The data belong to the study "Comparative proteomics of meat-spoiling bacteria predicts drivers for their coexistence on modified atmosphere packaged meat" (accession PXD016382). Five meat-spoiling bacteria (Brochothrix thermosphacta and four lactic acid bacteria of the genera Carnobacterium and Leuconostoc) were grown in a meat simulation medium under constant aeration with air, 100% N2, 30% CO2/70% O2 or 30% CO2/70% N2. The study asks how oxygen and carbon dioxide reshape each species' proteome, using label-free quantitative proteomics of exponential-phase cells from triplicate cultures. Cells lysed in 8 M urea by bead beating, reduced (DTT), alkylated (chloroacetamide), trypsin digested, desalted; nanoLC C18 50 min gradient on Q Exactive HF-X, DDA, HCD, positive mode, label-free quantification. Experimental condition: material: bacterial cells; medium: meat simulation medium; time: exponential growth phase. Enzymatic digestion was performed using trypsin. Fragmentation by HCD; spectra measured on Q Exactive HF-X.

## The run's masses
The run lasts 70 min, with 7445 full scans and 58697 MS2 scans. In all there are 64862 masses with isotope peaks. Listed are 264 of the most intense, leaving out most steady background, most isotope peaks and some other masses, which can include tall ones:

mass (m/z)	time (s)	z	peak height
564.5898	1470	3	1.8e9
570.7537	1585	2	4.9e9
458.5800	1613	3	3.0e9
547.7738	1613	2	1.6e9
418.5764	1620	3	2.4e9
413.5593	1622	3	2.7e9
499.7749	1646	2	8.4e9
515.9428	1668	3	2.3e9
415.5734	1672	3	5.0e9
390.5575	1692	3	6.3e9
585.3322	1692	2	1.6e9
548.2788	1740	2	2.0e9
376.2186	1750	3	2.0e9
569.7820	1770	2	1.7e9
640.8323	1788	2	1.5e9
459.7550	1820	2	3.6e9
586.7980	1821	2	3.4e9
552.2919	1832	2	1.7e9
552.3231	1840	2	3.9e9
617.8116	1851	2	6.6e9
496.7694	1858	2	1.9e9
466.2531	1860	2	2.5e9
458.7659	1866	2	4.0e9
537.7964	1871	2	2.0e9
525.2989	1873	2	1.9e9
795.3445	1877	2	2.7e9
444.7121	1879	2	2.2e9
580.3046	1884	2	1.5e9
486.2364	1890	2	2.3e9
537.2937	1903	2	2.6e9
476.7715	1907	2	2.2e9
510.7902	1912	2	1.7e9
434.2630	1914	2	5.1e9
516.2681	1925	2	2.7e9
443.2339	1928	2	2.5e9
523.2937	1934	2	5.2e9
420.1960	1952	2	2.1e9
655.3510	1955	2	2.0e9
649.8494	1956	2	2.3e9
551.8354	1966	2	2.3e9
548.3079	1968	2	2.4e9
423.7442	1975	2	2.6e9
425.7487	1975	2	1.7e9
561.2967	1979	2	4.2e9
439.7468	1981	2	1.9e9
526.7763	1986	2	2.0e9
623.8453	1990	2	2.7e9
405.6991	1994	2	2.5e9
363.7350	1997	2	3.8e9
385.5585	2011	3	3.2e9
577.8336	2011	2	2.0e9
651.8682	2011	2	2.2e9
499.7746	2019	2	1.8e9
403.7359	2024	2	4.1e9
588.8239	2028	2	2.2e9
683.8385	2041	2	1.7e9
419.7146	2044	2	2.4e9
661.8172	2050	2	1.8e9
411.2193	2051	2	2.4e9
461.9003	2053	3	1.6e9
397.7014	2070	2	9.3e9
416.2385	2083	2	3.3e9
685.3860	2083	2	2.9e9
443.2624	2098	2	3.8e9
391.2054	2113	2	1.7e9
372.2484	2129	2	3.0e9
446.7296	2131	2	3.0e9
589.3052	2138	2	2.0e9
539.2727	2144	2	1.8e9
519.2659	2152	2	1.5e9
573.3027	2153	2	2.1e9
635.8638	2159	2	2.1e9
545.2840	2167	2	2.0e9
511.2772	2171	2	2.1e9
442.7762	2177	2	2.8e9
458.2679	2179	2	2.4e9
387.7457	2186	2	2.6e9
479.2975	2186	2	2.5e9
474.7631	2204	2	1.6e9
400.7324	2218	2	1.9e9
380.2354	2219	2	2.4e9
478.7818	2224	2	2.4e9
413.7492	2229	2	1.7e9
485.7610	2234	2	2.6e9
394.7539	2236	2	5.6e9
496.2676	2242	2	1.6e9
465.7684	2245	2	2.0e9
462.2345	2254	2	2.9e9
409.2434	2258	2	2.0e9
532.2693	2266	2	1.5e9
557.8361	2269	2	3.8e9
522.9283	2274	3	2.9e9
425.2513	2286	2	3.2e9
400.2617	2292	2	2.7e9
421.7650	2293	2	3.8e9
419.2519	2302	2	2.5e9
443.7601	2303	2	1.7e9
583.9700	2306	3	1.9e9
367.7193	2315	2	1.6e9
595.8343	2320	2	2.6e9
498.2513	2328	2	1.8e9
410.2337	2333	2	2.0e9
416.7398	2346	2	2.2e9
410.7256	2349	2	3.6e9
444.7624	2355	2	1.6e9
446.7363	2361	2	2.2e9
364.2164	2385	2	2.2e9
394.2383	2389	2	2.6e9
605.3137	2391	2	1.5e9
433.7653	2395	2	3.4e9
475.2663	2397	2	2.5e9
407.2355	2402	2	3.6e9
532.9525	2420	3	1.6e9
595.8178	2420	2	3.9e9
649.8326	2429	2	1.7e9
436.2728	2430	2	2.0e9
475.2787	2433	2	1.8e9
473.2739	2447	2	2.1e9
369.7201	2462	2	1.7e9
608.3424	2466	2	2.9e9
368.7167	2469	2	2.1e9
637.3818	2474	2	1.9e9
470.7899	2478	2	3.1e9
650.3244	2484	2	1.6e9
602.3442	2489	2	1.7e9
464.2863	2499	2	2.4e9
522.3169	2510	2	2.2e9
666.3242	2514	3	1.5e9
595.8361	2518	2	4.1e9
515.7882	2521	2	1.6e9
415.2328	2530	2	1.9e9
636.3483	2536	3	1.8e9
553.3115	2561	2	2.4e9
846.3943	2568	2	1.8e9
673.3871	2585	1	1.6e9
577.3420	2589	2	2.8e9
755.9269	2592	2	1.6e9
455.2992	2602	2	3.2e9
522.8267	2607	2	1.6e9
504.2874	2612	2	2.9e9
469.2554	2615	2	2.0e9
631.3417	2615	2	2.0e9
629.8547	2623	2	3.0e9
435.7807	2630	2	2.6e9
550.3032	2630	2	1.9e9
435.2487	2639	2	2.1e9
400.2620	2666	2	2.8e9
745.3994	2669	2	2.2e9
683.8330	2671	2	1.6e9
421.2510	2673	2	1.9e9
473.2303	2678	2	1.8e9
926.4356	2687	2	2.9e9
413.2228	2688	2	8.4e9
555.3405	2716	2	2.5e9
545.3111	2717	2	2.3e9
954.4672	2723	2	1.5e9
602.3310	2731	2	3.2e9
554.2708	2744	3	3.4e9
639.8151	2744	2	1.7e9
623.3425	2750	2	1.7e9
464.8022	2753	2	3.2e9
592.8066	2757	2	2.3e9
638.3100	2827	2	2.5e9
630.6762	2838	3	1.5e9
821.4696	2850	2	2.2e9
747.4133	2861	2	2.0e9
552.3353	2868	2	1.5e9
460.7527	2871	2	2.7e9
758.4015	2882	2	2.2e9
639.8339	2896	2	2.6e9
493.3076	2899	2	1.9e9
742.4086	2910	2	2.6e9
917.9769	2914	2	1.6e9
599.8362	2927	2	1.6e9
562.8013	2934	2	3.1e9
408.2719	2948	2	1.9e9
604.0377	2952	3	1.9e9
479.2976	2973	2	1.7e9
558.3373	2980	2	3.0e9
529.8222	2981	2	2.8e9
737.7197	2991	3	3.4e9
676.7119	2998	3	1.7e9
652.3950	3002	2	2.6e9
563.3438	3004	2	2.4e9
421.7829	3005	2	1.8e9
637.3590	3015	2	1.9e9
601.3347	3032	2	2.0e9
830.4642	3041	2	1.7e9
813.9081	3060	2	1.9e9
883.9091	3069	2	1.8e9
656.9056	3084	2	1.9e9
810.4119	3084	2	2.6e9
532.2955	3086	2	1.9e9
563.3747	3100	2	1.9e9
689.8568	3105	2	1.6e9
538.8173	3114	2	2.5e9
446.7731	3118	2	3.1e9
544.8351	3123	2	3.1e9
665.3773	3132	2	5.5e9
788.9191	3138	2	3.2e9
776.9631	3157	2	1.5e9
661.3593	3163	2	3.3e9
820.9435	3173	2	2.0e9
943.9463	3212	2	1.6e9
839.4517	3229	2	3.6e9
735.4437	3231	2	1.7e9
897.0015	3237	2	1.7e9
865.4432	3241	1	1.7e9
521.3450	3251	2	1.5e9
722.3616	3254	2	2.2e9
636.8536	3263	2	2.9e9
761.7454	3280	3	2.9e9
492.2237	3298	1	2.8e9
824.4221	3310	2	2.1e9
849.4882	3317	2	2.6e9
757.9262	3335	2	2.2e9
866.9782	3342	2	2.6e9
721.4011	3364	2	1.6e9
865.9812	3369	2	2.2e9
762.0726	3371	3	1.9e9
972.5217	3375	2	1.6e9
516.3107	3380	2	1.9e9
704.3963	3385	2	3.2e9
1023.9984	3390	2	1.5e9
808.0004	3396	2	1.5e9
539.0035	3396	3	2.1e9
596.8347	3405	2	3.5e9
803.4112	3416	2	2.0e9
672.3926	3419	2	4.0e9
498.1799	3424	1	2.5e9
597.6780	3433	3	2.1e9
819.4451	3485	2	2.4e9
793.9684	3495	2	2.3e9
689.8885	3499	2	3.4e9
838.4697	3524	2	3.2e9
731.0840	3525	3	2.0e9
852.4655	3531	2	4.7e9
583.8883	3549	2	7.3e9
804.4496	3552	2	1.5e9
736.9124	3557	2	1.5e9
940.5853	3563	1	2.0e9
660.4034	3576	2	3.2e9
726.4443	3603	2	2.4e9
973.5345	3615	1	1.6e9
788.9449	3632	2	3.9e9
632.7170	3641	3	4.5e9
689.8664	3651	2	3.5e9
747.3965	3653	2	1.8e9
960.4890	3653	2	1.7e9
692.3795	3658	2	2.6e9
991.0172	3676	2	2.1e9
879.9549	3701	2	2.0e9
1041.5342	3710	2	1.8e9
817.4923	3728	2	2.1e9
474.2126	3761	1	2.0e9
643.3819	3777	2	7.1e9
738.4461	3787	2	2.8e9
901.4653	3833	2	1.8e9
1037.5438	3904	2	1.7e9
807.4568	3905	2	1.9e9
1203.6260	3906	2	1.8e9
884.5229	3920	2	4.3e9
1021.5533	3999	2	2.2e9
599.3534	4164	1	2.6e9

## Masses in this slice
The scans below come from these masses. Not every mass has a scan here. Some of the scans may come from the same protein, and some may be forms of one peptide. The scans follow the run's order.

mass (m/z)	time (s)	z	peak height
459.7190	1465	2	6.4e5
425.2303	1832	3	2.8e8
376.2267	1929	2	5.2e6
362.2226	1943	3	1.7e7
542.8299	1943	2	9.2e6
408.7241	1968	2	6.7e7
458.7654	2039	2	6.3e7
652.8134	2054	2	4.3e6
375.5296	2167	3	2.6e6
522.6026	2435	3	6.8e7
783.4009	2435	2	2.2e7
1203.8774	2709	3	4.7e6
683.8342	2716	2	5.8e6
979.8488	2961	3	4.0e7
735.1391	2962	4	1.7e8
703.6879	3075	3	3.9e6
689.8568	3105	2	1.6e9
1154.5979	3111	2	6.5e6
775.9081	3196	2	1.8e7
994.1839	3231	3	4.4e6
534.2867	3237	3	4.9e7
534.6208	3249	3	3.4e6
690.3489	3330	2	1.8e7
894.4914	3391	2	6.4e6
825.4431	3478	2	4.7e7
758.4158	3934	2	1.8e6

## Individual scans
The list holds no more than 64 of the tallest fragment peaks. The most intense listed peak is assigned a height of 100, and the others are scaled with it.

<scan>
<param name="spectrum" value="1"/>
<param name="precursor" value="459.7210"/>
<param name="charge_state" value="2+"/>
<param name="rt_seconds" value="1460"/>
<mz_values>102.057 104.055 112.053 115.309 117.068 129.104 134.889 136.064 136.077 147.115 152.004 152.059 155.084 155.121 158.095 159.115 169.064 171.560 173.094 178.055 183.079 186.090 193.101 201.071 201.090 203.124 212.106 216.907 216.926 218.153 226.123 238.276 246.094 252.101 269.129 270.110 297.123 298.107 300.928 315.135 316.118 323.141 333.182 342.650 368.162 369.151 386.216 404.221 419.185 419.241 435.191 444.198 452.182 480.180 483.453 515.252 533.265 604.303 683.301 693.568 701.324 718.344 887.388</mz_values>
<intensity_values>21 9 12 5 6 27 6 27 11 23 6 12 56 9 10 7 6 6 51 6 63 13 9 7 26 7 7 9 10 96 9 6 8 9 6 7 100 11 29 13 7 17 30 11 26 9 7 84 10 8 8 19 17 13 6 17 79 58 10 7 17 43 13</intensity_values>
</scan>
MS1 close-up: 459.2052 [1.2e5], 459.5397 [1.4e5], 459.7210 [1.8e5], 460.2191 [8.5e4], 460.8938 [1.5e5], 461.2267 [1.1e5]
Best candidate: EANAEADAK
Reliability: high, 99%
Runners-up: none close
Source protein: Chaperone protein DnaK (dnaK, A0A1D2KP24)
Assignments: 297.123: b3-H2O | 218.153: y2 | 404.221: y4 | 533.265: y5 | 183.079: b2-H2O | 604.303: y6 | 173.094: a2 | 718.344: y7 | 333.182: y3 | 129.104: y1-H2O | 201.090: b2 | 368.162: b4-H2O | 147.115: y1 | 102.057: a1 | 515.252: y5-H2O | 701.324: y7-NH3 | 186.090: internal AN | 315.135: b3 | 298.107: b3-NH3 | 158.095: internal AN-CO | 316.118: internal EAD

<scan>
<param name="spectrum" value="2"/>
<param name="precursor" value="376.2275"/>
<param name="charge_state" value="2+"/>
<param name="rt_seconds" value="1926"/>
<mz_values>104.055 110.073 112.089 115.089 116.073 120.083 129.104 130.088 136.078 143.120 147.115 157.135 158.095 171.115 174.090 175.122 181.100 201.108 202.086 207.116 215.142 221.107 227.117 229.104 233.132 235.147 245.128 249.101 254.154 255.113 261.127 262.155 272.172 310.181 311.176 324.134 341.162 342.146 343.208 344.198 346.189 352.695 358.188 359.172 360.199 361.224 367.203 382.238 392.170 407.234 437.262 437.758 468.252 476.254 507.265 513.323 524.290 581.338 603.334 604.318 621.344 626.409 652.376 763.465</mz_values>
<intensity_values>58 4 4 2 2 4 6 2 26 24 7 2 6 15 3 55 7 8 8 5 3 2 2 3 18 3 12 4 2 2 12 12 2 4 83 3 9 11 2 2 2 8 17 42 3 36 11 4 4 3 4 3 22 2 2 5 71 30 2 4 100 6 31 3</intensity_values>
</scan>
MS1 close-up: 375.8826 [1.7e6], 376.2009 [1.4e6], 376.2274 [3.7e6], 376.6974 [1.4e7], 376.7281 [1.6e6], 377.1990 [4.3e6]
Best candidate: VAITGYK
Reliability: high, 99%
Runners-up: none close
Source protein: UPF0398 protein CNY62_10740 (CNY62_10740, A0A291KIC0)
Assignments: 652.376: y6 | 581.338: y5 | 136.078: imm Y | 143.120: a2 | 468.252: y4 | 171.115: b2 | 367.203: y3 | 147.115: y1 | 129.104: y1-H2O | 310.181: y2 | 130.088: y1-NH3

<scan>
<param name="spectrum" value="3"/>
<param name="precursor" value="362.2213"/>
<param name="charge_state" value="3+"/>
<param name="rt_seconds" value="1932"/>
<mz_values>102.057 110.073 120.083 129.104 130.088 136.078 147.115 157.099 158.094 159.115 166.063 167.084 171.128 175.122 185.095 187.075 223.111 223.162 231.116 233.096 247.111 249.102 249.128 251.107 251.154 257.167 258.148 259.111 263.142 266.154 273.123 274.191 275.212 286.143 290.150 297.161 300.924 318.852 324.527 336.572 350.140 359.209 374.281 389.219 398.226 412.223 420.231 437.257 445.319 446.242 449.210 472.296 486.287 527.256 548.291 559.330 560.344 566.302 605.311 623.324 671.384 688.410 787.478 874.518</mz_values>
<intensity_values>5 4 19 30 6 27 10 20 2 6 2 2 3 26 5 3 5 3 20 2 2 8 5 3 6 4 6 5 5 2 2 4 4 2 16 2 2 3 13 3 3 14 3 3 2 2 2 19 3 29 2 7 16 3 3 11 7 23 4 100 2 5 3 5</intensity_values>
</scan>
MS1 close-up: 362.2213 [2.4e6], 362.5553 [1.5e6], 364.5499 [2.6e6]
Best candidate: IPSVQDAVKK
Reliability: fairly high, 90%
Runners-up: none close
Source protein: Chaperone protein DnaK (dnaK, A0A1D2KP24)
Assignments: 129.104: y1-H2O | 486.287: y9 2+ | 324.527: y9 3+ | 147.115: y1 | 560.344: y5 | 130.088: y1-NH3 | 688.410: y6 | 874.518: y8 | 275.212: y2 | 787.478: y7 | 374.281: y3 | 223.162: y4 2+ | 445.319: y4 | 671.384: y6-NH3

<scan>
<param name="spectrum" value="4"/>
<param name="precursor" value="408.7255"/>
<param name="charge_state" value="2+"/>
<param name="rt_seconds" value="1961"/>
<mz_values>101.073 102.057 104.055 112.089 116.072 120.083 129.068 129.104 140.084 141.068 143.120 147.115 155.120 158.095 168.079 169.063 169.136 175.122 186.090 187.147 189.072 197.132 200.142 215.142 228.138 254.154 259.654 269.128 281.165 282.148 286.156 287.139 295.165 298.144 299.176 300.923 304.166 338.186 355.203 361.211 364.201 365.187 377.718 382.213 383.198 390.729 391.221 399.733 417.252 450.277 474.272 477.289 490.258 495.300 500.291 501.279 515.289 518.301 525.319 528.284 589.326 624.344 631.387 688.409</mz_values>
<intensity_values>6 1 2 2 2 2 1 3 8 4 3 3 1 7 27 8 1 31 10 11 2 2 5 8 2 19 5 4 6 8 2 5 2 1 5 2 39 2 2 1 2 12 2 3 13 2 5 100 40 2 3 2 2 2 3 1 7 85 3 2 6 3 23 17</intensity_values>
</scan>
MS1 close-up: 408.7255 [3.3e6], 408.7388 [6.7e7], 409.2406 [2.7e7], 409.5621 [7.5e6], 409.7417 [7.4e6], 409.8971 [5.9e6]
Best candidate: MGIPAEAK
Reliability: medium, 80%
Runners-up: none close
Source protein: TIGR01457 family HAD-type hydrolase (CNY62_08355, A0A1D2K067), if the peptide is right
Assignments: 515.289: y5 | 147.115: y1 | 189.072: b2 | 104.055: imm M

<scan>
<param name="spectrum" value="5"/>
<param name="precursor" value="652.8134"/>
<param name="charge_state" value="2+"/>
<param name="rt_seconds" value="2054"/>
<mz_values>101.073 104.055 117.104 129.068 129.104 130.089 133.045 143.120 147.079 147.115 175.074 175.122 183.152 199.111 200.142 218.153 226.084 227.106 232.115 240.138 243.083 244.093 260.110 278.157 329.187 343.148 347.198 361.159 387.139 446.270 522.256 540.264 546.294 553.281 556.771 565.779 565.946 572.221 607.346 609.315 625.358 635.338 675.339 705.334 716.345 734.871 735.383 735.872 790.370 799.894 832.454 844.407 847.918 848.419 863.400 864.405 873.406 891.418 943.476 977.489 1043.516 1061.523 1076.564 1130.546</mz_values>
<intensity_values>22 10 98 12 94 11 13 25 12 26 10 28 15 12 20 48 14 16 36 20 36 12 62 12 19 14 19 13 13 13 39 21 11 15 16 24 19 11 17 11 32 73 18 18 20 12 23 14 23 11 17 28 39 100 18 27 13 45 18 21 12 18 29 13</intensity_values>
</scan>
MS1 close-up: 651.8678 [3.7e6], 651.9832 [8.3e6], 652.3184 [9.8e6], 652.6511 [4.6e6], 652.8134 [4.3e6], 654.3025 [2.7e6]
Best candidate: SSS[Dehydrated]GLTDEEIER
Reliability: fairly high, 90%
Runners-up: none close
Source protein: Chaperone protein DnaK (dnaK, A0A1D2KP24)
Assignments: 891.418: y7 | 522.256: y9-H2O 2+ | 175.122: y1 | 565.779: y10 2+ | 790.370: y6 | 675.339: y5 | 1061.523: y9 | 556.771: y10-H2O 2+ | 226.084: b3-H2O | 873.406: y7-H2O | 1130.546: y10 | 147.079: a2 | 1043.516: y9-H2O | 244.093: b3 | 546.294: y4 | 175.074: b2

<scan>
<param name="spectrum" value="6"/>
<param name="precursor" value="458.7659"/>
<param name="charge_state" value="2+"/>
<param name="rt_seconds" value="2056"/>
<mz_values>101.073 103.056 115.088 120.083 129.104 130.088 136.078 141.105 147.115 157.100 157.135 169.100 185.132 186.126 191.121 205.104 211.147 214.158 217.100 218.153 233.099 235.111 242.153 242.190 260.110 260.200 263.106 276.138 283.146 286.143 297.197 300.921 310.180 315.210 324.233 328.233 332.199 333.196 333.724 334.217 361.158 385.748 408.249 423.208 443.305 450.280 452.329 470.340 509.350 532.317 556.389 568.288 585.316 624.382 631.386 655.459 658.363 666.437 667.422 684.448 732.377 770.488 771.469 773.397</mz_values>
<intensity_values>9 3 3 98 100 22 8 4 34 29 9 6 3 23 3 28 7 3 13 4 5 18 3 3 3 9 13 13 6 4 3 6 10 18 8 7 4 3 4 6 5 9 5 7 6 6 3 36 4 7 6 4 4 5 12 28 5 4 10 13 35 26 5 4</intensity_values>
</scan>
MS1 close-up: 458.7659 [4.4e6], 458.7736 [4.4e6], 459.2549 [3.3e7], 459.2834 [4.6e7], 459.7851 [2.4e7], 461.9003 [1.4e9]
Best candidate: N[Deamidated]GIVTVNAK
Reliability: medium, 75%
Runners-up: none close
Source protein: Chaperone protein DnaK (dnaK, A0A1D2KP24), if the peptide is right
Assignments: 129.104: y1-H2O | 147.115: y1 | 130.088: y1-NH3 | 631.386: y6 | 532.317: y5 | 332.199: y3 | 286.143: b3 | 218.153: y2

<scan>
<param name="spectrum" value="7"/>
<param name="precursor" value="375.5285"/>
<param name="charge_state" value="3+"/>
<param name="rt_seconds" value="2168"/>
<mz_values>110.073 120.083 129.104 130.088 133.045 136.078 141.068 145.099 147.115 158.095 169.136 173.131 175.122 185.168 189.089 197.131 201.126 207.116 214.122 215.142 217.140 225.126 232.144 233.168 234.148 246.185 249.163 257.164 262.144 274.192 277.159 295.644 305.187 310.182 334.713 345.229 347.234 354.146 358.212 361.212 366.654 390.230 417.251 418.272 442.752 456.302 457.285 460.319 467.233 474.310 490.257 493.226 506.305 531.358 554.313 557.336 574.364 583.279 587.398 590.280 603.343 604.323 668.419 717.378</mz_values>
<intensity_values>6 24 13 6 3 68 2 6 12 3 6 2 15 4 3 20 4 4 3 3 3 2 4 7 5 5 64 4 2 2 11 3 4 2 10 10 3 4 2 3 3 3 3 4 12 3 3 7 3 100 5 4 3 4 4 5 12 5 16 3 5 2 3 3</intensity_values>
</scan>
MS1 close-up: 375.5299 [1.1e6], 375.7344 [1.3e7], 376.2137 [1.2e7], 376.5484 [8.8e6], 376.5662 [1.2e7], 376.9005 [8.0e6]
Best candidate: unknown

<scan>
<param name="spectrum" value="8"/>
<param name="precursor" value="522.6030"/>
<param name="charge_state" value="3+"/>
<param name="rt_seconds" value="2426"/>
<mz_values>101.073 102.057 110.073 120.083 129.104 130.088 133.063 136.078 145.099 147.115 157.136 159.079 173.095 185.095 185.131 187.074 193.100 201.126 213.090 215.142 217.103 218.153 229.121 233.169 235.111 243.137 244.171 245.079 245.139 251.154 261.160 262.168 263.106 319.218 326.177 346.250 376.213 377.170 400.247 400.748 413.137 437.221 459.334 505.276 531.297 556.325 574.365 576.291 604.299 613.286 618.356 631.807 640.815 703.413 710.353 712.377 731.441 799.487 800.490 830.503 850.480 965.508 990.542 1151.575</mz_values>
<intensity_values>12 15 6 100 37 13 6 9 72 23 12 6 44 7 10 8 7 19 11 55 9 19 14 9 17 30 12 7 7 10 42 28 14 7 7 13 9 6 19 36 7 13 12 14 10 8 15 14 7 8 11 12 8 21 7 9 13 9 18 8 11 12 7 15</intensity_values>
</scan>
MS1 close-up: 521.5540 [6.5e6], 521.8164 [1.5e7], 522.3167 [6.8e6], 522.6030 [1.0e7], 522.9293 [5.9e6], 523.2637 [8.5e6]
Best candidate: TALEGEDFEDIKAK
Reliability: high, 99%
Runners-up: none close
Source protein: Chaperone protein DnaK (dnaK, A0A1D2KP24)
Assignments: 120.083: imm F | 145.099: a2 | 173.095: b2 | 129.104: y1-H2O | 147.115: y1 | 703.413: y6 | 218.153: y2 | 201.126: y2-NH3 | 102.057: imm E | 1151.575: y10 | 574.365: y5 | 576.291: y10 2+ | 346.250: y3 | 130.088: y1-NH3 | 631.807: y11-H2O 2+ | 965.508: y8 | 459.334: y4 | 850.480: y7 | 640.815: y11 2+ | 710.353: b13 2+
Likely also present: FDENAC[Carbamidomethyl]VIIKDDK, charge 3, m/z 522.93; its peaks: 263.106: b2 | 377.170: y3 | 618.356: y5 | 731.441: y6 | 990.542: y8

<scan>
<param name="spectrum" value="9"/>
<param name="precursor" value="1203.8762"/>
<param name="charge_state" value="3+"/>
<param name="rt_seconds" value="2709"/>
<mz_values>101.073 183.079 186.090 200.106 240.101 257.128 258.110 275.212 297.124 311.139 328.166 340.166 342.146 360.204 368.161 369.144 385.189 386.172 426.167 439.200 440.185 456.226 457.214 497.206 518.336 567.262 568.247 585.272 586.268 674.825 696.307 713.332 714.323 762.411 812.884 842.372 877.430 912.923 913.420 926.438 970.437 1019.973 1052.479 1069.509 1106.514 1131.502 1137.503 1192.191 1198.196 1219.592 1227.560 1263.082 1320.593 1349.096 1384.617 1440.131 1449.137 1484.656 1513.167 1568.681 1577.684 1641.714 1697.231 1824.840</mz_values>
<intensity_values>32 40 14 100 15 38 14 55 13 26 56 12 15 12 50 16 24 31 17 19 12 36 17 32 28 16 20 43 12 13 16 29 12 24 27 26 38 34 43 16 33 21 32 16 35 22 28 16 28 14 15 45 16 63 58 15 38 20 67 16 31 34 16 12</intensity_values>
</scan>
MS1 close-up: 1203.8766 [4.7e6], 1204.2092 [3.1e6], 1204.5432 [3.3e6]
Best candidate: AQQGAEGAEAGDANSDVVDAEFEEINDDEDKDKK
Reliability: high, 99%
Runners-up: none close
Source protein: Chaperone protein DnaK (dnaK, A0A1D2KP24)
Assignments: 200.106: b2 | 1513.167: y28 2+ | 1349.096: y24 2+ | 1384.617: y25 2+ | 328.166: b3 | 275.212: y2 | 368.161: b4-NH3 | 1263.082: y22 2+ | 913.420: b10 | 585.272: b6 | 183.079: b2-NH3 | 1449.137: y26 2+ | 257.128: internal QQ | 877.430: y7 | 456.226: b5 | 1106.514: y9 | 1641.714: y31 2+ | 912.923: y15 2+ | 970.437: b11 | 101.073: imm Q | 386.172: internal QGAE | 1577.684: y29 2+ | 713.332: b8 | 1198.196: precursor-NH3 3+ | 518.336: y4 | 1137.503: y32 3+ | 812.884: y13 2+ | 311.139: b3-NH3 | 842.372: b9 | 385.189: b4 | 762.411: y6 | 1019.973: y17 2+ | 1484.656: y27 2+ | 568.247: b6-NH3 | 439.200: b5-NH3 | 567.262: b6-H2O | 1320.593: y23 2+ | 696.307: b8-NH3 | 1697.231: y32-NH3 2+ | 1069.509: y18 2+ | 1568.681: y29-H2O 2+ | 1227.560: y21 2+ | 1440.131: y26-H2O 2+ | 240.101: internal GAE-H2O | 186.090: internal QG | 1219.592: y10 | 258.110: internal GAE | 674.825: y11 2+ | 1824.840: y15

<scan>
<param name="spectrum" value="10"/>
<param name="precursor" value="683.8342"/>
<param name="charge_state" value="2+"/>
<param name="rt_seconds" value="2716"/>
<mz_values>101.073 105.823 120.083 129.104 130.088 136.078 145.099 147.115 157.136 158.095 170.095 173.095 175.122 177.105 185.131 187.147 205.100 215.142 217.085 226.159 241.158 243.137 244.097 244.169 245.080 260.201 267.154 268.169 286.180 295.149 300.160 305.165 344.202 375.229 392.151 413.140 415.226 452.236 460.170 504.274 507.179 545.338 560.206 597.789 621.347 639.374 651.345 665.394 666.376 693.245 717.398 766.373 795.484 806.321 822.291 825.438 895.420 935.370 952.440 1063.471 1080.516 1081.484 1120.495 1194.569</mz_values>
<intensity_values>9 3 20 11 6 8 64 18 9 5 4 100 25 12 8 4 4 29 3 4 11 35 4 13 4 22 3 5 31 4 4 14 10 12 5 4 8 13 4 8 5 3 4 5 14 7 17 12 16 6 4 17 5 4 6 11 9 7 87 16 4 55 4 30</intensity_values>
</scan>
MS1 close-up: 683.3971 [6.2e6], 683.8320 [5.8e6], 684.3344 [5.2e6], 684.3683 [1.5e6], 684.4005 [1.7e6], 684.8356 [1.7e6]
Against scan 8, the neutral mass is about 199.13 Da lighter. Shared peaks include that scan's b2 and y1. Shifted by that mass: scan 8's y4 to 260.201 (y2 here), y5 to 375.229 (y3 here), y6 to 504.274 (y4 here), y7 to 651.345 (y5 here), y8 to 766.373 (y6 here).
Best candidate: TALEGEDFEDIK
Reliability: high, 99%
Runners-up: none close
Source protein: Chaperone protein DnaK (dnaK, A0A1D2KP24)
Assignments: 173.095: b2 | 952.440: y8 | 145.099: a2 | 1081.484: y9 | 243.137: internal LE | 286.180: b3 | 1194.569: y10 | 215.142: internal LE-CO | 260.201: y2 | 120.083: imm F | 147.115: y1 | 651.345: y5 | 766.373: y6 | 1063.471: y9-H2O | 375.229: y3 | 129.104: y1-H2O | 895.420: y7 | 157.136: internal AL-CO | 415.226: b4 | 185.131: internal AL | 504.274: y4 | 130.088: y1-NH3 | 597.789: y10 2+ | 268.169: b3-H2O | 507.179: internal DFED | 392.151: internal EDF | 300.160: internal LEG | 245.080: internal ED | 217.085: internal ED-CO

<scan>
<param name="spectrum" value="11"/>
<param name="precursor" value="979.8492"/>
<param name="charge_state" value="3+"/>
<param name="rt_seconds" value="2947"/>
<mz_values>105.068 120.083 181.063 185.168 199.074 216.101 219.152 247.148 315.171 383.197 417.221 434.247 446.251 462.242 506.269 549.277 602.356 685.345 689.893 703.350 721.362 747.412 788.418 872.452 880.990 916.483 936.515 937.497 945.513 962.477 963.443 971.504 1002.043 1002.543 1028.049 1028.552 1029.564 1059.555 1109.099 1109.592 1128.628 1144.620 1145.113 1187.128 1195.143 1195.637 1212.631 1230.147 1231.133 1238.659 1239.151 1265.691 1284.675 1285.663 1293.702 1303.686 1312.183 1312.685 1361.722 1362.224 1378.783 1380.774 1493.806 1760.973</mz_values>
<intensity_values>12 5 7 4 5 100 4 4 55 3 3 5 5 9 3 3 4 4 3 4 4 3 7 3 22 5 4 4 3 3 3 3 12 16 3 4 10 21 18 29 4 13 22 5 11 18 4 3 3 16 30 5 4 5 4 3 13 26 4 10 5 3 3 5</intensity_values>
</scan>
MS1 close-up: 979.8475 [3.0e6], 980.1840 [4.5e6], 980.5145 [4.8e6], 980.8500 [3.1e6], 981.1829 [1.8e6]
Best candidate: SQVFSTAVDNQPAVDIHVLQGERPMAK
Reliability: high, 99%
Runners-up: none close
Source protein: Chaperone protein DnaK (dnaK, A0A1D2KP24)
Assignments: 216.101: b2 | 315.171: b3 | 1239.151: y23 2+ isotope | 1109.592: y20 2+ isotope | 1312.685: y24 2+ isotope | 1145.113: y21 2+ isotope | 880.990: y16 2+ | 1059.555: y19 2+ | 1109.099: y20 2+ | 1195.637: y22 2+ isotope | 1002.543: y18 2+ isotope | 1238.659: y23 2+ | 1144.620: y21 2+ | 1312.183: y24 2+ | 1002.043: y18 2+ | 1195.143: y22 2+ | 1362.224: y25 2+ isotope | 1029.564: y9 | 462.242: b4 | 788.418: y7 | 1378.783: y12 | 1265.691: y11 | 916.483: y8 | 1760.973: y16 | 199.074: b2-NH3 | 446.251: y4 | 434.247: a4 | 120.083: imm F | 703.350: b7-H2O | 1361.722: y25 2+ | 247.148: internal VF | 721.362: b7 | 936.515: y17-NH3 2+ | 219.152: internal VF-CO | 602.356: y5 | 1128.628: y10 | 1230.147: y23-NH3 2+ | 383.197: internal PAVD | 1493.806: y13 | 549.277: b5 | 689.893: y12 2+ | 1303.686: y24-NH3 2+ | 747.412: y13 2+

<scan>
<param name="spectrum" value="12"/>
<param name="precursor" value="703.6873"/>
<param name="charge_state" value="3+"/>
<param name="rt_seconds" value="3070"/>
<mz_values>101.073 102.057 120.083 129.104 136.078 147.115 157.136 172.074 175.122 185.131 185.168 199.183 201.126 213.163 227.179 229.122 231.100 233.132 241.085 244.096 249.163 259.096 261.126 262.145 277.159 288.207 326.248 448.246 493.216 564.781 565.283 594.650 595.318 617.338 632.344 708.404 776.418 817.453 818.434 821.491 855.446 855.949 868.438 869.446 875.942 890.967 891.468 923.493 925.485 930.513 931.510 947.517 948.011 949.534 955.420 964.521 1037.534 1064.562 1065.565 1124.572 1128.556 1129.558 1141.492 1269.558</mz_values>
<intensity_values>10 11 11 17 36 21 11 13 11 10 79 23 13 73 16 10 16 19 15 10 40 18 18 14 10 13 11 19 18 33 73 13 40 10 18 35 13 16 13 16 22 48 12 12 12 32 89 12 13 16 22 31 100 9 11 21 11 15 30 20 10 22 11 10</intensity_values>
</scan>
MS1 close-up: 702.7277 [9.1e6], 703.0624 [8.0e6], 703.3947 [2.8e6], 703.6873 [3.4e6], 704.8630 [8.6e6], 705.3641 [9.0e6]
Best candidate: EEVDTRNEADQLIFSVDK via the M+1 peak
Reliability: high, 99%
Runners-up: none close
Source protein: Chaperone protein DnaK (dnaK, A0A1D2KP24)
Assignments: 595.318: y5 | 708.404: y6 | 147.115: y1 | 448.246: y4 | 259.096: b2 | 129.104: y1-H2O | 821.491: y7 | 231.100: a2 | 241.085: b2-H2O | 262.145: y2 | 818.434: y14 2+ | 925.485: y16 2+ | 875.942: y15 2+ | 120.083: imm F | 1141.492: b10-H2O | 955.420: b8-H2O | 102.057: a1 | 101.073: imm Q | 1269.558: b11-H2O

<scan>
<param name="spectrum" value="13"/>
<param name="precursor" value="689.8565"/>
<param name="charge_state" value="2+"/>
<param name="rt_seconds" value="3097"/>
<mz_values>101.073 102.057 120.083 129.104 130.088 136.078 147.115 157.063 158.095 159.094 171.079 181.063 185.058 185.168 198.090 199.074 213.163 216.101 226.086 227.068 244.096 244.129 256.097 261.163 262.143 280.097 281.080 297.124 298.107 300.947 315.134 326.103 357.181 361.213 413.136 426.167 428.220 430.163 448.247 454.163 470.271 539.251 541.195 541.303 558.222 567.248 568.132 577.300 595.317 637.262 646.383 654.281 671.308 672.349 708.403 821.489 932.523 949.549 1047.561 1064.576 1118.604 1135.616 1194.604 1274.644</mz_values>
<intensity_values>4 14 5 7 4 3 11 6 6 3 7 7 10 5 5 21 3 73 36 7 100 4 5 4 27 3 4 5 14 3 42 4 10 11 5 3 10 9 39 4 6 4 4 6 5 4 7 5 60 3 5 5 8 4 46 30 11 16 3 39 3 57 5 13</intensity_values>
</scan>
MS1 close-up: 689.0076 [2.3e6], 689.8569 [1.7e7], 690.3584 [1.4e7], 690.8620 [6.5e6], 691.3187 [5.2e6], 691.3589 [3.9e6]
Best candidate: NEADQLIFSVDK
Reliability: high, 99%
Runners-up: none close
Source protein: Chaperone protein DnaK (dnaK, A0A1D2KP24)
Assignments: 244.096: b2 | 216.101: a2 | 595.317: y5 | 1135.616: y10 | 708.403: y6 | 315.134: b3 | 448.247: y4 | 1064.576: y9 | 226.086: b2-H2O | 821.489: y7 | 262.143: y2 | 949.549: y8 | 102.057: imm E | 298.107: b3-NH3 | 361.213: y3 | 147.115: y1 | 932.523: y8-NH3 | 428.220: internal ADQL | 357.181: internal DQL | 430.163: b4 | 671.308: b6 | 227.068: b2-NH3 | 129.104: y1-H2O | 470.271: internal DQLI | 120.083: imm F | 297.124: b3-H2O | 413.136: b4-NH3 | 654.281: b6-NH3 | 558.222: b5 | 541.195: b5-NH3 | 130.088: y1-NH3 | 261.163: internal IF | 101.073: imm Q

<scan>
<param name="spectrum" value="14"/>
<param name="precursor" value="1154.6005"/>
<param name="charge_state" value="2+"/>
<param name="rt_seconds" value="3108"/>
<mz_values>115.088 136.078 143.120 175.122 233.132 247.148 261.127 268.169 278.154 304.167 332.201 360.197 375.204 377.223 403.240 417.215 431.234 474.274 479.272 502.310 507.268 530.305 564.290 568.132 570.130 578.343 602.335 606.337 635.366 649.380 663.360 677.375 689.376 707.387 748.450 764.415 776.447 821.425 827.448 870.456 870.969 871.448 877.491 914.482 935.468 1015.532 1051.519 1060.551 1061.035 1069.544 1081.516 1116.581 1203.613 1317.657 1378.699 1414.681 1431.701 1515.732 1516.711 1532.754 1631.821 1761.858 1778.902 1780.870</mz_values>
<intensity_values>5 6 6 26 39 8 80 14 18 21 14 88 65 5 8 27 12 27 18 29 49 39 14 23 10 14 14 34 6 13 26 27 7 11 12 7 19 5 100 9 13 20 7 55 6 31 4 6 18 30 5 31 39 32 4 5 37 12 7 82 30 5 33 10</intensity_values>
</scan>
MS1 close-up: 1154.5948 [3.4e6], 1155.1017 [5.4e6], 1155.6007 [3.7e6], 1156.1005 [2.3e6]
Best candidate: GIPYVFVTNNSTTSPQQVAER
Reliability: high, 99%
Runners-up: none close
Source protein: TIGR01457 family HAD-type hydrolase (CNY62_08355, A0A1D2K067)
Assignments: 827.448: y7 | 360.197: internal PYV | 1532.754: y14 | 261.127: internal PY | 375.204: y3 | 914.482: y8 | 507.268: internal PYVF | 530.305: b5 | 233.132: internal PY-CO | 1203.613: y11 | 1431.701: y13 | 606.337: internal PYVFV | 1778.902: y16 | 1317.657: y12 | 1015.532: y9 | 1116.581: y10 | 1069.544: y19 2+ | 1631.821: y15 | 502.310: a5 | 677.375: b6 | 474.274: y4 | 175.122: y1 | 304.167: y2 | 776.447: b7 | 1061.035: y19-NH3 2+ | 602.335: y5 | 268.169: b3 | 649.380: a6 | 1515.732: y14-NH3 | 431.234: b4 | 748.450: a7 | 707.387: internal PYVFVT | 403.240: a4 | 247.148: internal VF | 877.491: b8 | 143.120: a2 | 136.078: imm Y | 1414.681: y13-NH3 | 1761.858: y16-NH3

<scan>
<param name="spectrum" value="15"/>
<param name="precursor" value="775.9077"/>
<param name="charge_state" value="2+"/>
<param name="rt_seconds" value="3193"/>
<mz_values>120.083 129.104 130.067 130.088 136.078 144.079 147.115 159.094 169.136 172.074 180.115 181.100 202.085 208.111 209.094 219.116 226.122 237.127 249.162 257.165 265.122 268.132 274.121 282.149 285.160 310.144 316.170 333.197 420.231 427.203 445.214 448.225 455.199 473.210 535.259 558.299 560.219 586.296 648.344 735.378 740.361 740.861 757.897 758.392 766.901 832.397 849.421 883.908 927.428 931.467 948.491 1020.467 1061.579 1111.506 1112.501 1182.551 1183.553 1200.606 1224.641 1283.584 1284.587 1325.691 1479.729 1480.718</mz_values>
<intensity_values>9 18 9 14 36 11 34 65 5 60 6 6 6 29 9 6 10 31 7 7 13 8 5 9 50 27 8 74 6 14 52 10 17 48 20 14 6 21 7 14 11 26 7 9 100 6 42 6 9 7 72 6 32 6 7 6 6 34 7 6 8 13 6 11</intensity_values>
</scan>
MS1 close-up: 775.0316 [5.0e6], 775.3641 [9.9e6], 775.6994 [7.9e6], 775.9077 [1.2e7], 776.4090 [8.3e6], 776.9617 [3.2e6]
Best candidate: QPTYIVNSLSDWK
Reliability: high, 99%
Runners-up: none close
Source protein: TIGR01457 family HAD-type hydrolase (CNY62_08355, A0A1D2K067)
Assignments: 766.901: precursor-H2O 2+ | 333.197: y2 | 948.491: y8 | 159.094: imm W | 473.210: b4-NH3 | 849.421: y7 | 136.078: imm Y | 147.115: y1 | 1200.606: b11-H2O | 1061.579: y9 | 237.127: internal TY-CO | 208.111: b2-H2O | 310.144: b3-NH3 | 586.296: b5-NH3 | 535.259: y4 | 129.104: y1-H2O | 735.378: y6 | 130.088: y1-NH3 | 1325.691: y11 | 265.122: internal TY | 226.122: b2 | 448.225: y3 | 209.094: b2-NH3 | 316.170: y2-NH3 | 1224.641: y10 | 648.344: y5 | 931.467: y8-NH3 | 832.397: y7-NH3 | 202.085: internal NS

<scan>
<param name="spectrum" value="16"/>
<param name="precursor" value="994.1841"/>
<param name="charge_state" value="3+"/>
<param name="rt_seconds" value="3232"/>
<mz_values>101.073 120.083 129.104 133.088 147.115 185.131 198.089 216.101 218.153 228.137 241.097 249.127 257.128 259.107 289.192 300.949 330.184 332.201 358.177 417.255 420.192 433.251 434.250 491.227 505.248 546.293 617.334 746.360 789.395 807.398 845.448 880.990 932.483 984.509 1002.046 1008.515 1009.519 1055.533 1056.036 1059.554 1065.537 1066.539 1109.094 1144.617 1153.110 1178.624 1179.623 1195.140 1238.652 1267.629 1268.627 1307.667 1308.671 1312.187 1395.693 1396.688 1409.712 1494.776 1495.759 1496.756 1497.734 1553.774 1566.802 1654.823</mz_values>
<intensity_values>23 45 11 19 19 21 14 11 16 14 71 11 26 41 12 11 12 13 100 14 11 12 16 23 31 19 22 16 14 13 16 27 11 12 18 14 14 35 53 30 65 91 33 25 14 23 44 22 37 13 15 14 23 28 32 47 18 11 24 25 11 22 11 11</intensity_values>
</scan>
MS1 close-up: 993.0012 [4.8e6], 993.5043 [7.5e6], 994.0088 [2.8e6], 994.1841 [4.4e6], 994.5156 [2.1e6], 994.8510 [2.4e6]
Best candidate: [Carbamyl]-SQVFSTAVDNQPAVDIHVLQGERPMAK
Reliability: low, 40%
Runners-up: none close
Source protein: Chaperone protein DnaK (dnaK, A0A1D2KP24), if the peptide is right
Assignments: 358.177: b3 | 241.097: b2-H2O | 120.083: imm F | 259.107: b2 | 1238.652: y23 2+ | 1109.094: y20 2+ | 505.248: b4 | 1059.554: y19 2+ | 1312.187: y24 2+ | 880.990: y16 2+ | 1144.617: y21 2+ | 101.073: imm Q | 1195.140: y22 2+ | 147.115: y1 | 1002.046: y18 2+ | 746.360: b7-H2O | 218.153: y2 | 1307.667: b24-H2O 2+ | 330.184: a3 | 129.104: y1-H2O

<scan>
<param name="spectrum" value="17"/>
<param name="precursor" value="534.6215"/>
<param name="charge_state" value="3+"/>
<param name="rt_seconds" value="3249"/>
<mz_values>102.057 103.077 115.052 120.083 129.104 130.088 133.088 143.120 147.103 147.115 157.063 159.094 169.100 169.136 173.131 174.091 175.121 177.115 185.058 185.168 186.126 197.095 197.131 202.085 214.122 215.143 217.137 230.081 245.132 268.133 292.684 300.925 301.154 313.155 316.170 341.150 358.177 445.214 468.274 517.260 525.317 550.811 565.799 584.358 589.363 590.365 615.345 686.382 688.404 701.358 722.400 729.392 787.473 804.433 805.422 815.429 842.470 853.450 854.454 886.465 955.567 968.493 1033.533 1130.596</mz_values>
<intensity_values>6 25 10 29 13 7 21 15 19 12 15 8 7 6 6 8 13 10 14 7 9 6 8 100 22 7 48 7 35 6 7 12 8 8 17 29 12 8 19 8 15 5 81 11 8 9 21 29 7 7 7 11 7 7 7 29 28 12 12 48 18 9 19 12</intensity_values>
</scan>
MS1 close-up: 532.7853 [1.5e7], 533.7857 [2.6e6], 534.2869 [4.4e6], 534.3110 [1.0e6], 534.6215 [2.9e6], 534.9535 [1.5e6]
Best candidate: SNVGIPFAEAFGHVR via the M+1 peak
Reliability: high, 99%
Runners-up: none close
Source protein: Sucrose-6-phosphate hydrolase (scrB, A0A2X0QWW1)
Assignments: 202.085: b2 | 565.799: y10 2+ | 886.465: y8 | 217.137: internal PF-CO | 245.132: internal PF | 341.150: b4-NH3 | 815.429: y7 | 686.382: y6 | 120.083: imm F | 214.122: internal NV | 615.345: y5 | 468.274: y4 | 1033.533: y9 | 316.170: internal PFA | 185.058: b2-NH3 | 175.121: y1 | 1130.596: y10 | 358.177: b4 | 186.126: internal NV-CO | 968.493: b10-H2O | 174.091: a2 | 445.214: internal PFAE | 301.154: b3 | 102.057: imm E

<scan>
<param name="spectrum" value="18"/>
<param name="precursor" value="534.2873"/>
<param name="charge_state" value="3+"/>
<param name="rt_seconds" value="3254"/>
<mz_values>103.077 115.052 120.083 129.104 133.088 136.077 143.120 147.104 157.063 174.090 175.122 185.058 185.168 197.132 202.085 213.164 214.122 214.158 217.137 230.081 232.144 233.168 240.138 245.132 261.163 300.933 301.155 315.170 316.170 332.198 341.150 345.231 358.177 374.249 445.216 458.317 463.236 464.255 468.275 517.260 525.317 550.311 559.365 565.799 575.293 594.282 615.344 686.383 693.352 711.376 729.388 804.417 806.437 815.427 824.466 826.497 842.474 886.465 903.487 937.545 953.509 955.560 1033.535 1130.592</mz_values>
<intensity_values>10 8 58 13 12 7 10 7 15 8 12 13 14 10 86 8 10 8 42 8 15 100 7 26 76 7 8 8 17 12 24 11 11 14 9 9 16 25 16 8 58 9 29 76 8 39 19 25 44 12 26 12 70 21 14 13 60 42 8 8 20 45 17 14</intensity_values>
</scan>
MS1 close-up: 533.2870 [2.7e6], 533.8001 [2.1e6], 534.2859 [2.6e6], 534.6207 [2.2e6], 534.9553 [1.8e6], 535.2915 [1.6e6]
Best candidate: SNVGIPFAEAFGHVR
Reliability: high, 99%
Runners-up: none close
Source protein: Sucrose-6-phosphate hydrolase (scrB, A0A2X0QWW1)
Assignments: 202.085: b2 | 565.799: y10 2+ | 120.083: imm F | 886.465: y8 | 686.383: y6 | 341.150: b4-NH3 | 815.427: y7 | 615.344: y5 | 1033.535: y9 | 316.170: internal PFA | 468.275: y4 | 1130.592: y10 | 185.058: b2-NH3 | 175.122: y1 | 358.177: b4 | 445.216: internal PFAE | 550.311: b6-H2O | 301.155: b3 | 174.090: a2
Likely also present: IFLVMMQGK, charge 2, m/z 533.80; its peaks: 261.163: b2 | 332.198: y3 | 374.249: b3 | 463.236: y4 | 594.282: y5 | 693.352: y6 | 806.437: y7 | 953.509: y8

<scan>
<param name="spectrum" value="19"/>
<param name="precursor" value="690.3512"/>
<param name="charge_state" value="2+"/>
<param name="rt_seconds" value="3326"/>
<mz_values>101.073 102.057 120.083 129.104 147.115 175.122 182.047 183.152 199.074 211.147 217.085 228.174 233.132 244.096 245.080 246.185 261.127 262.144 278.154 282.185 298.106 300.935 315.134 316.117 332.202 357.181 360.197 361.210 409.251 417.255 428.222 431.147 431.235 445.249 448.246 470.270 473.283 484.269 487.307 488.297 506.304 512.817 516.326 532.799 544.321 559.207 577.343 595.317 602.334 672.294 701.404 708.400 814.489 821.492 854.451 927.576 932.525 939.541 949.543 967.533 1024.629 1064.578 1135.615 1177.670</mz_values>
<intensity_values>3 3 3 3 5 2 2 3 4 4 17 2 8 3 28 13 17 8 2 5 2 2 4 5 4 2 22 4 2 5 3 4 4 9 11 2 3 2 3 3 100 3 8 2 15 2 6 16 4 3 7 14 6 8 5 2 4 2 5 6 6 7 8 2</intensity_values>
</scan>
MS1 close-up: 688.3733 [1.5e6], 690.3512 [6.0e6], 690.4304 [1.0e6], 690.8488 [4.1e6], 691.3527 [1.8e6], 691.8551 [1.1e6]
Relative to scan 13, this peptide measures about 0.99 Da heavier. Shared peaks include that scan's y3, y4, y5, y6, y7, y8, y9 and y10. Moved by the same mass: that scan's b2 to 245.080, b3 to 316.117, b4 to 431.147, b5 to 559.207, b6 to 672.294.
Best candidate: N[Deamidated]EADQLIFSVDK
Reliability: high, 99%
Runners-up: none close
Source protein: Chaperone protein DnaK (dnaK, A0A1D2KP24)
Assignments: 245.080: b2 | 217.085: a2 | 595.317: y5 | 708.400: y6 | 448.246: y4 | 821.492: y7 | 1135.615: y10 | 262.144: y2 | 1064.578: y9 | 949.543: y8 | 316.117: b3 | 147.115: y1 | 315.134: internal ADQ | 932.525: y8-NH3 | 431.147: b4 | 361.210: y3 | 120.083: imm F | 428.222: internal ADQL | 129.104: y1-H2O | 672.294: b6 | 102.057: imm E | 101.073: imm Q | 357.181: internal DQL | 298.106: b3-H2O | 470.270: internal DQLI | 559.207: b5 | 532.799: y9 2+

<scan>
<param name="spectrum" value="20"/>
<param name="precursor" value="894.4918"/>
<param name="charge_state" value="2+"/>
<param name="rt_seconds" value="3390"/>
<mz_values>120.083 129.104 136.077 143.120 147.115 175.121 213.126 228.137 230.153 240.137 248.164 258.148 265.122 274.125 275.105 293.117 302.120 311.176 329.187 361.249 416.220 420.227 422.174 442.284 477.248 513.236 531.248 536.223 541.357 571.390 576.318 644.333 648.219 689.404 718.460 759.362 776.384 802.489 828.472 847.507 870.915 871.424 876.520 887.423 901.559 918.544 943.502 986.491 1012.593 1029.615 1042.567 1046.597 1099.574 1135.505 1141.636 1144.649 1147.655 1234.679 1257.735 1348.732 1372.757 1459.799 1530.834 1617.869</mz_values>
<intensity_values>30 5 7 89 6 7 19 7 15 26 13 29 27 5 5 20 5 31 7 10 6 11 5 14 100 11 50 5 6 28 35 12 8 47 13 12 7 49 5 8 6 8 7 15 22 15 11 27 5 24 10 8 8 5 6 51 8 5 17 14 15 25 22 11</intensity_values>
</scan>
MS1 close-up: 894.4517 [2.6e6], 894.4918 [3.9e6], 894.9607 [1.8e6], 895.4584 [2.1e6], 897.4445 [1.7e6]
Best candidate: [Carbamidomethyl]-LSASDIDQVILVGGSTR
Reliability: fairly high, 85%
Runners-up: none close
Source protein: Chaperone protein DnaK (dnaK, A0A1D2KP24)
Assignments: 477.248: y5 | 143.120: a1 | 1144.649: y11 | 531.248: b5 | 802.489: y8 | 689.404: y7 | 576.318: y6 | 311.176: b3-H2O | 258.148: b2 | 986.491: b9 | 240.137: b2-H2O | 1459.799: y14 | 1029.615: y10 | 1530.834: y15 | 901.559: y9 | 1257.735: y12 | 887.423: b8 | 230.153: a2 | 1372.757: y13 | 644.333: b6 | 759.362: b7 | 420.227: y4 | 513.236: b5-H2O | 1617.869: y16 | 1099.574: b10 | 228.137: internal QV | 175.121: y1 | 329.187: b3 | 416.220: b4 | 1012.593: y10-NH3

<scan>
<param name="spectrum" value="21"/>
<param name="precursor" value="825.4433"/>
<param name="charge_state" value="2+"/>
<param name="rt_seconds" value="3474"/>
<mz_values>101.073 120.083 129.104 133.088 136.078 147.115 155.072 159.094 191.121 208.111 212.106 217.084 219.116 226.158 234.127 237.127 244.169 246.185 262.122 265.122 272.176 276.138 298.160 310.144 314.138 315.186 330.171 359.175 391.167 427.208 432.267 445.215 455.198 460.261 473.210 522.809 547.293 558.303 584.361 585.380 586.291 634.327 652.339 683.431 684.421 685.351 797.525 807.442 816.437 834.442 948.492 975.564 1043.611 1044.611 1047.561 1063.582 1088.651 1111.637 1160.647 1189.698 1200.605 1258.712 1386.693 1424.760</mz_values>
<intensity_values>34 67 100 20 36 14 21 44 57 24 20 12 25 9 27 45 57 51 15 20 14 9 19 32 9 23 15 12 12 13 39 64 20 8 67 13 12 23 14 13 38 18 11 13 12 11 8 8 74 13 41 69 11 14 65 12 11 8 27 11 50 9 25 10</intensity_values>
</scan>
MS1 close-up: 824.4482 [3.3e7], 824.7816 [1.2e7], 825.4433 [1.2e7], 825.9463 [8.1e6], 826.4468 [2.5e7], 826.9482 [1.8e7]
Relative to scan 15, this peptide measures about 99.07 Da heavier. Moved by the same mass: scan 15's y1 to 246.185 (y2 here), y2 to 432.267 (y3 here), y3 to 547.293 (y4 here), y4 to 634.327 (y5 here), y6 to 834.442 (y7 here).
Best candidate: QPTYIVNSLSDWKV
Reliability: high, 99%
Runners-up: none close
Source protein: TIGR01457 family HAD-type hydrolase (CNY62_08355, A0A1D2K067)
Assignments: 816.437: b7 | 473.210: b4-NH3 | 1047.561: y9 | 246.185: y2 | 1200.605: b11-H2O | 237.127: internal TY-CO | 159.094: imm W | 948.492: y8 | 432.267: y3 | 586.291: b5-NH3 | 136.078: imm Y | 101.073: a1 | 310.144: b3-NH3 | 1160.647: y10 | 1386.693: b12-H2O | 208.111: b2-H2O | 315.186: internal WK | 265.122: internal TY | 634.327: y5 | 834.442: y7 | 547.293: y4 | 1424.760: y12

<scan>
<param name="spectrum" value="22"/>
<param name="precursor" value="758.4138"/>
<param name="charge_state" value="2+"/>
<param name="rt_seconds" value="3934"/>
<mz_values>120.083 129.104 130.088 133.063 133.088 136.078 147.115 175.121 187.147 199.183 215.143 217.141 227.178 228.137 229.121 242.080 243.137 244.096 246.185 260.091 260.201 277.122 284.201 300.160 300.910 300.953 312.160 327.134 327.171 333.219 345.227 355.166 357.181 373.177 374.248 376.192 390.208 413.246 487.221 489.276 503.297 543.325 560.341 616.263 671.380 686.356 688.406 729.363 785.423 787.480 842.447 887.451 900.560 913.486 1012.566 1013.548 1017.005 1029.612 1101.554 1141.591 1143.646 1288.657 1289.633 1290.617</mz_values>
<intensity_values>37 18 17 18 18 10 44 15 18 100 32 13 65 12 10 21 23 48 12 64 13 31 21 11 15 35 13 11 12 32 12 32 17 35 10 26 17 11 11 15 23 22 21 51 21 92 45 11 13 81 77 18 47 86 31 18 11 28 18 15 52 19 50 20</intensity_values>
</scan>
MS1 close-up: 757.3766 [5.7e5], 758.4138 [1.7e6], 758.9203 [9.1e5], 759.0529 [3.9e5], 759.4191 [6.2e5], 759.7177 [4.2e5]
Best candidate: [Carbamyl]-DTLNEIVQNLSVK
Reliability: fairly high, 85%
Runners-up: none close
Source protein: Chaperone protein DnaK (dnaK, A0A1D2KP24)
Assignments: 787.480: y7 | 260.091: b2 | 1143.646: y10 | 616.263: b5 | 900.560: y8 | 688.406: y6 | 147.115: y1 | 373.177: b3 | 333.219: y3 | 355.166: b3-H2O | 1012.566: y9-NH3 | 1029.612: y9 | 543.325: y5-NH3 | 242.080: b2-H2O | 671.380: y6-NH3 | 560.341: y5 | 129.104: y1-H2O | 130.088: y1-NH3 | 357.181: internal LNE | 246.185: y2 | 729.363: b6 | 487.221: b4

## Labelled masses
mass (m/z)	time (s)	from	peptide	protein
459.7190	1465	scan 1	EANAEADAK	dnaK
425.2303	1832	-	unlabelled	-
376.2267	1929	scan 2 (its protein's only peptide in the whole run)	VAITGYK	UPF0398 protein CNY62_10740 (A0A291KIC0) (rests on one peptide)
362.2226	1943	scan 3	IPSVQDAVKK	dnaK
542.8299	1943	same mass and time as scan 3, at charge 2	IPSVQDAVKK	dnaK
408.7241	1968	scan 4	MGIPAEAK (uncertain)	TIGR01457 family HAD-type hydrolase (A0A1D2K067), if the peptide is right
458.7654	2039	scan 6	N[Deamidated]GIVTVNAK (uncertain)	dnaK, if the peptide is right
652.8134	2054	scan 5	SSS[Dehydrated]GLTDEEIER	dnaK
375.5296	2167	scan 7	unlabelled	-
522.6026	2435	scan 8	TALEGEDFEDIKAK	dnaK
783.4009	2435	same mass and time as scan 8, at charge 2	TALEGEDFEDIKAK	dnaK
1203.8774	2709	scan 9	AQQGAEGAEAGDANSDVVDAEFEEINDDEDKDKK	dnaK
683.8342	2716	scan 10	TALEGEDFEDIK	dnaK
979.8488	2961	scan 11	SQVFSTAVDNQPAVDIHVLQGERPMAK	dnaK
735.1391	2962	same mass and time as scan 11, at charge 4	SQVFSTAVDNQPAVDIHVLQGERPMAK	dnaK
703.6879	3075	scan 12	EEVDTRNEADQLIFSVDK via the M+1 peak	dnaK
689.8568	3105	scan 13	NEADQLIFSVDK	dnaK
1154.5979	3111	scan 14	GIPYVFVTNNSTTSPQQVAER	TIGR01457 family HAD-type hydrolase (A0A1D2K067)
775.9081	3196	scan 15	QPTYIVNSLSDWK	TIGR01457 family HAD-type hydrolase (A0A1D2K067)
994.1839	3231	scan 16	[Carbamyl]-SQVFSTAVDNQPAVDIHVLQGERPMAK (only a guess)	dnaK, if the peptide is right
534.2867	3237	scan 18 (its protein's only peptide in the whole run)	SNVGIPFAEAFGHVR	scrB (rests on one peptide)
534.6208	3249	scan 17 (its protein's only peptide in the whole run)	SNVGIPFAEAFGHVR via the M+1 peak	scrB (rests on one peptide)
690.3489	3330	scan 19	N[Deamidated]EADQLIFSVDK	dnaK
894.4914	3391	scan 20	[Carbamidomethyl]-LSASDIDQVILVGGSTR	dnaK
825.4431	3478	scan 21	QPTYIVNSLSDWKV	TIGR01457 family HAD-type hydrolase (A0A1D2K067)
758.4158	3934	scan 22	[Carbamyl]-DTLNEIVQNLSVK	dnaK

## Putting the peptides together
- Scans 1, 3, 5, 8, 9, 10, 11, 12, 13, 19, 20 and 22: 11 peptides of Chaperone protein DnaK (dnaK, A0A1D2KP24). These scans cover residues 299-325, 393-419, 473-484, 490-498, 501-518, 544-557, 559-571 and 579-612 of its 612 residues. Scans 6 and 16 may belong here too.
- Scans 14, 15 and 21: 3 peptides of TIGR01457 family HAD-type hydrolase (CNY62_08355, A0A1D2K067). These scans cover residues 36-56 and 241-254 of its 254 residues. Scan 4 may belong here too.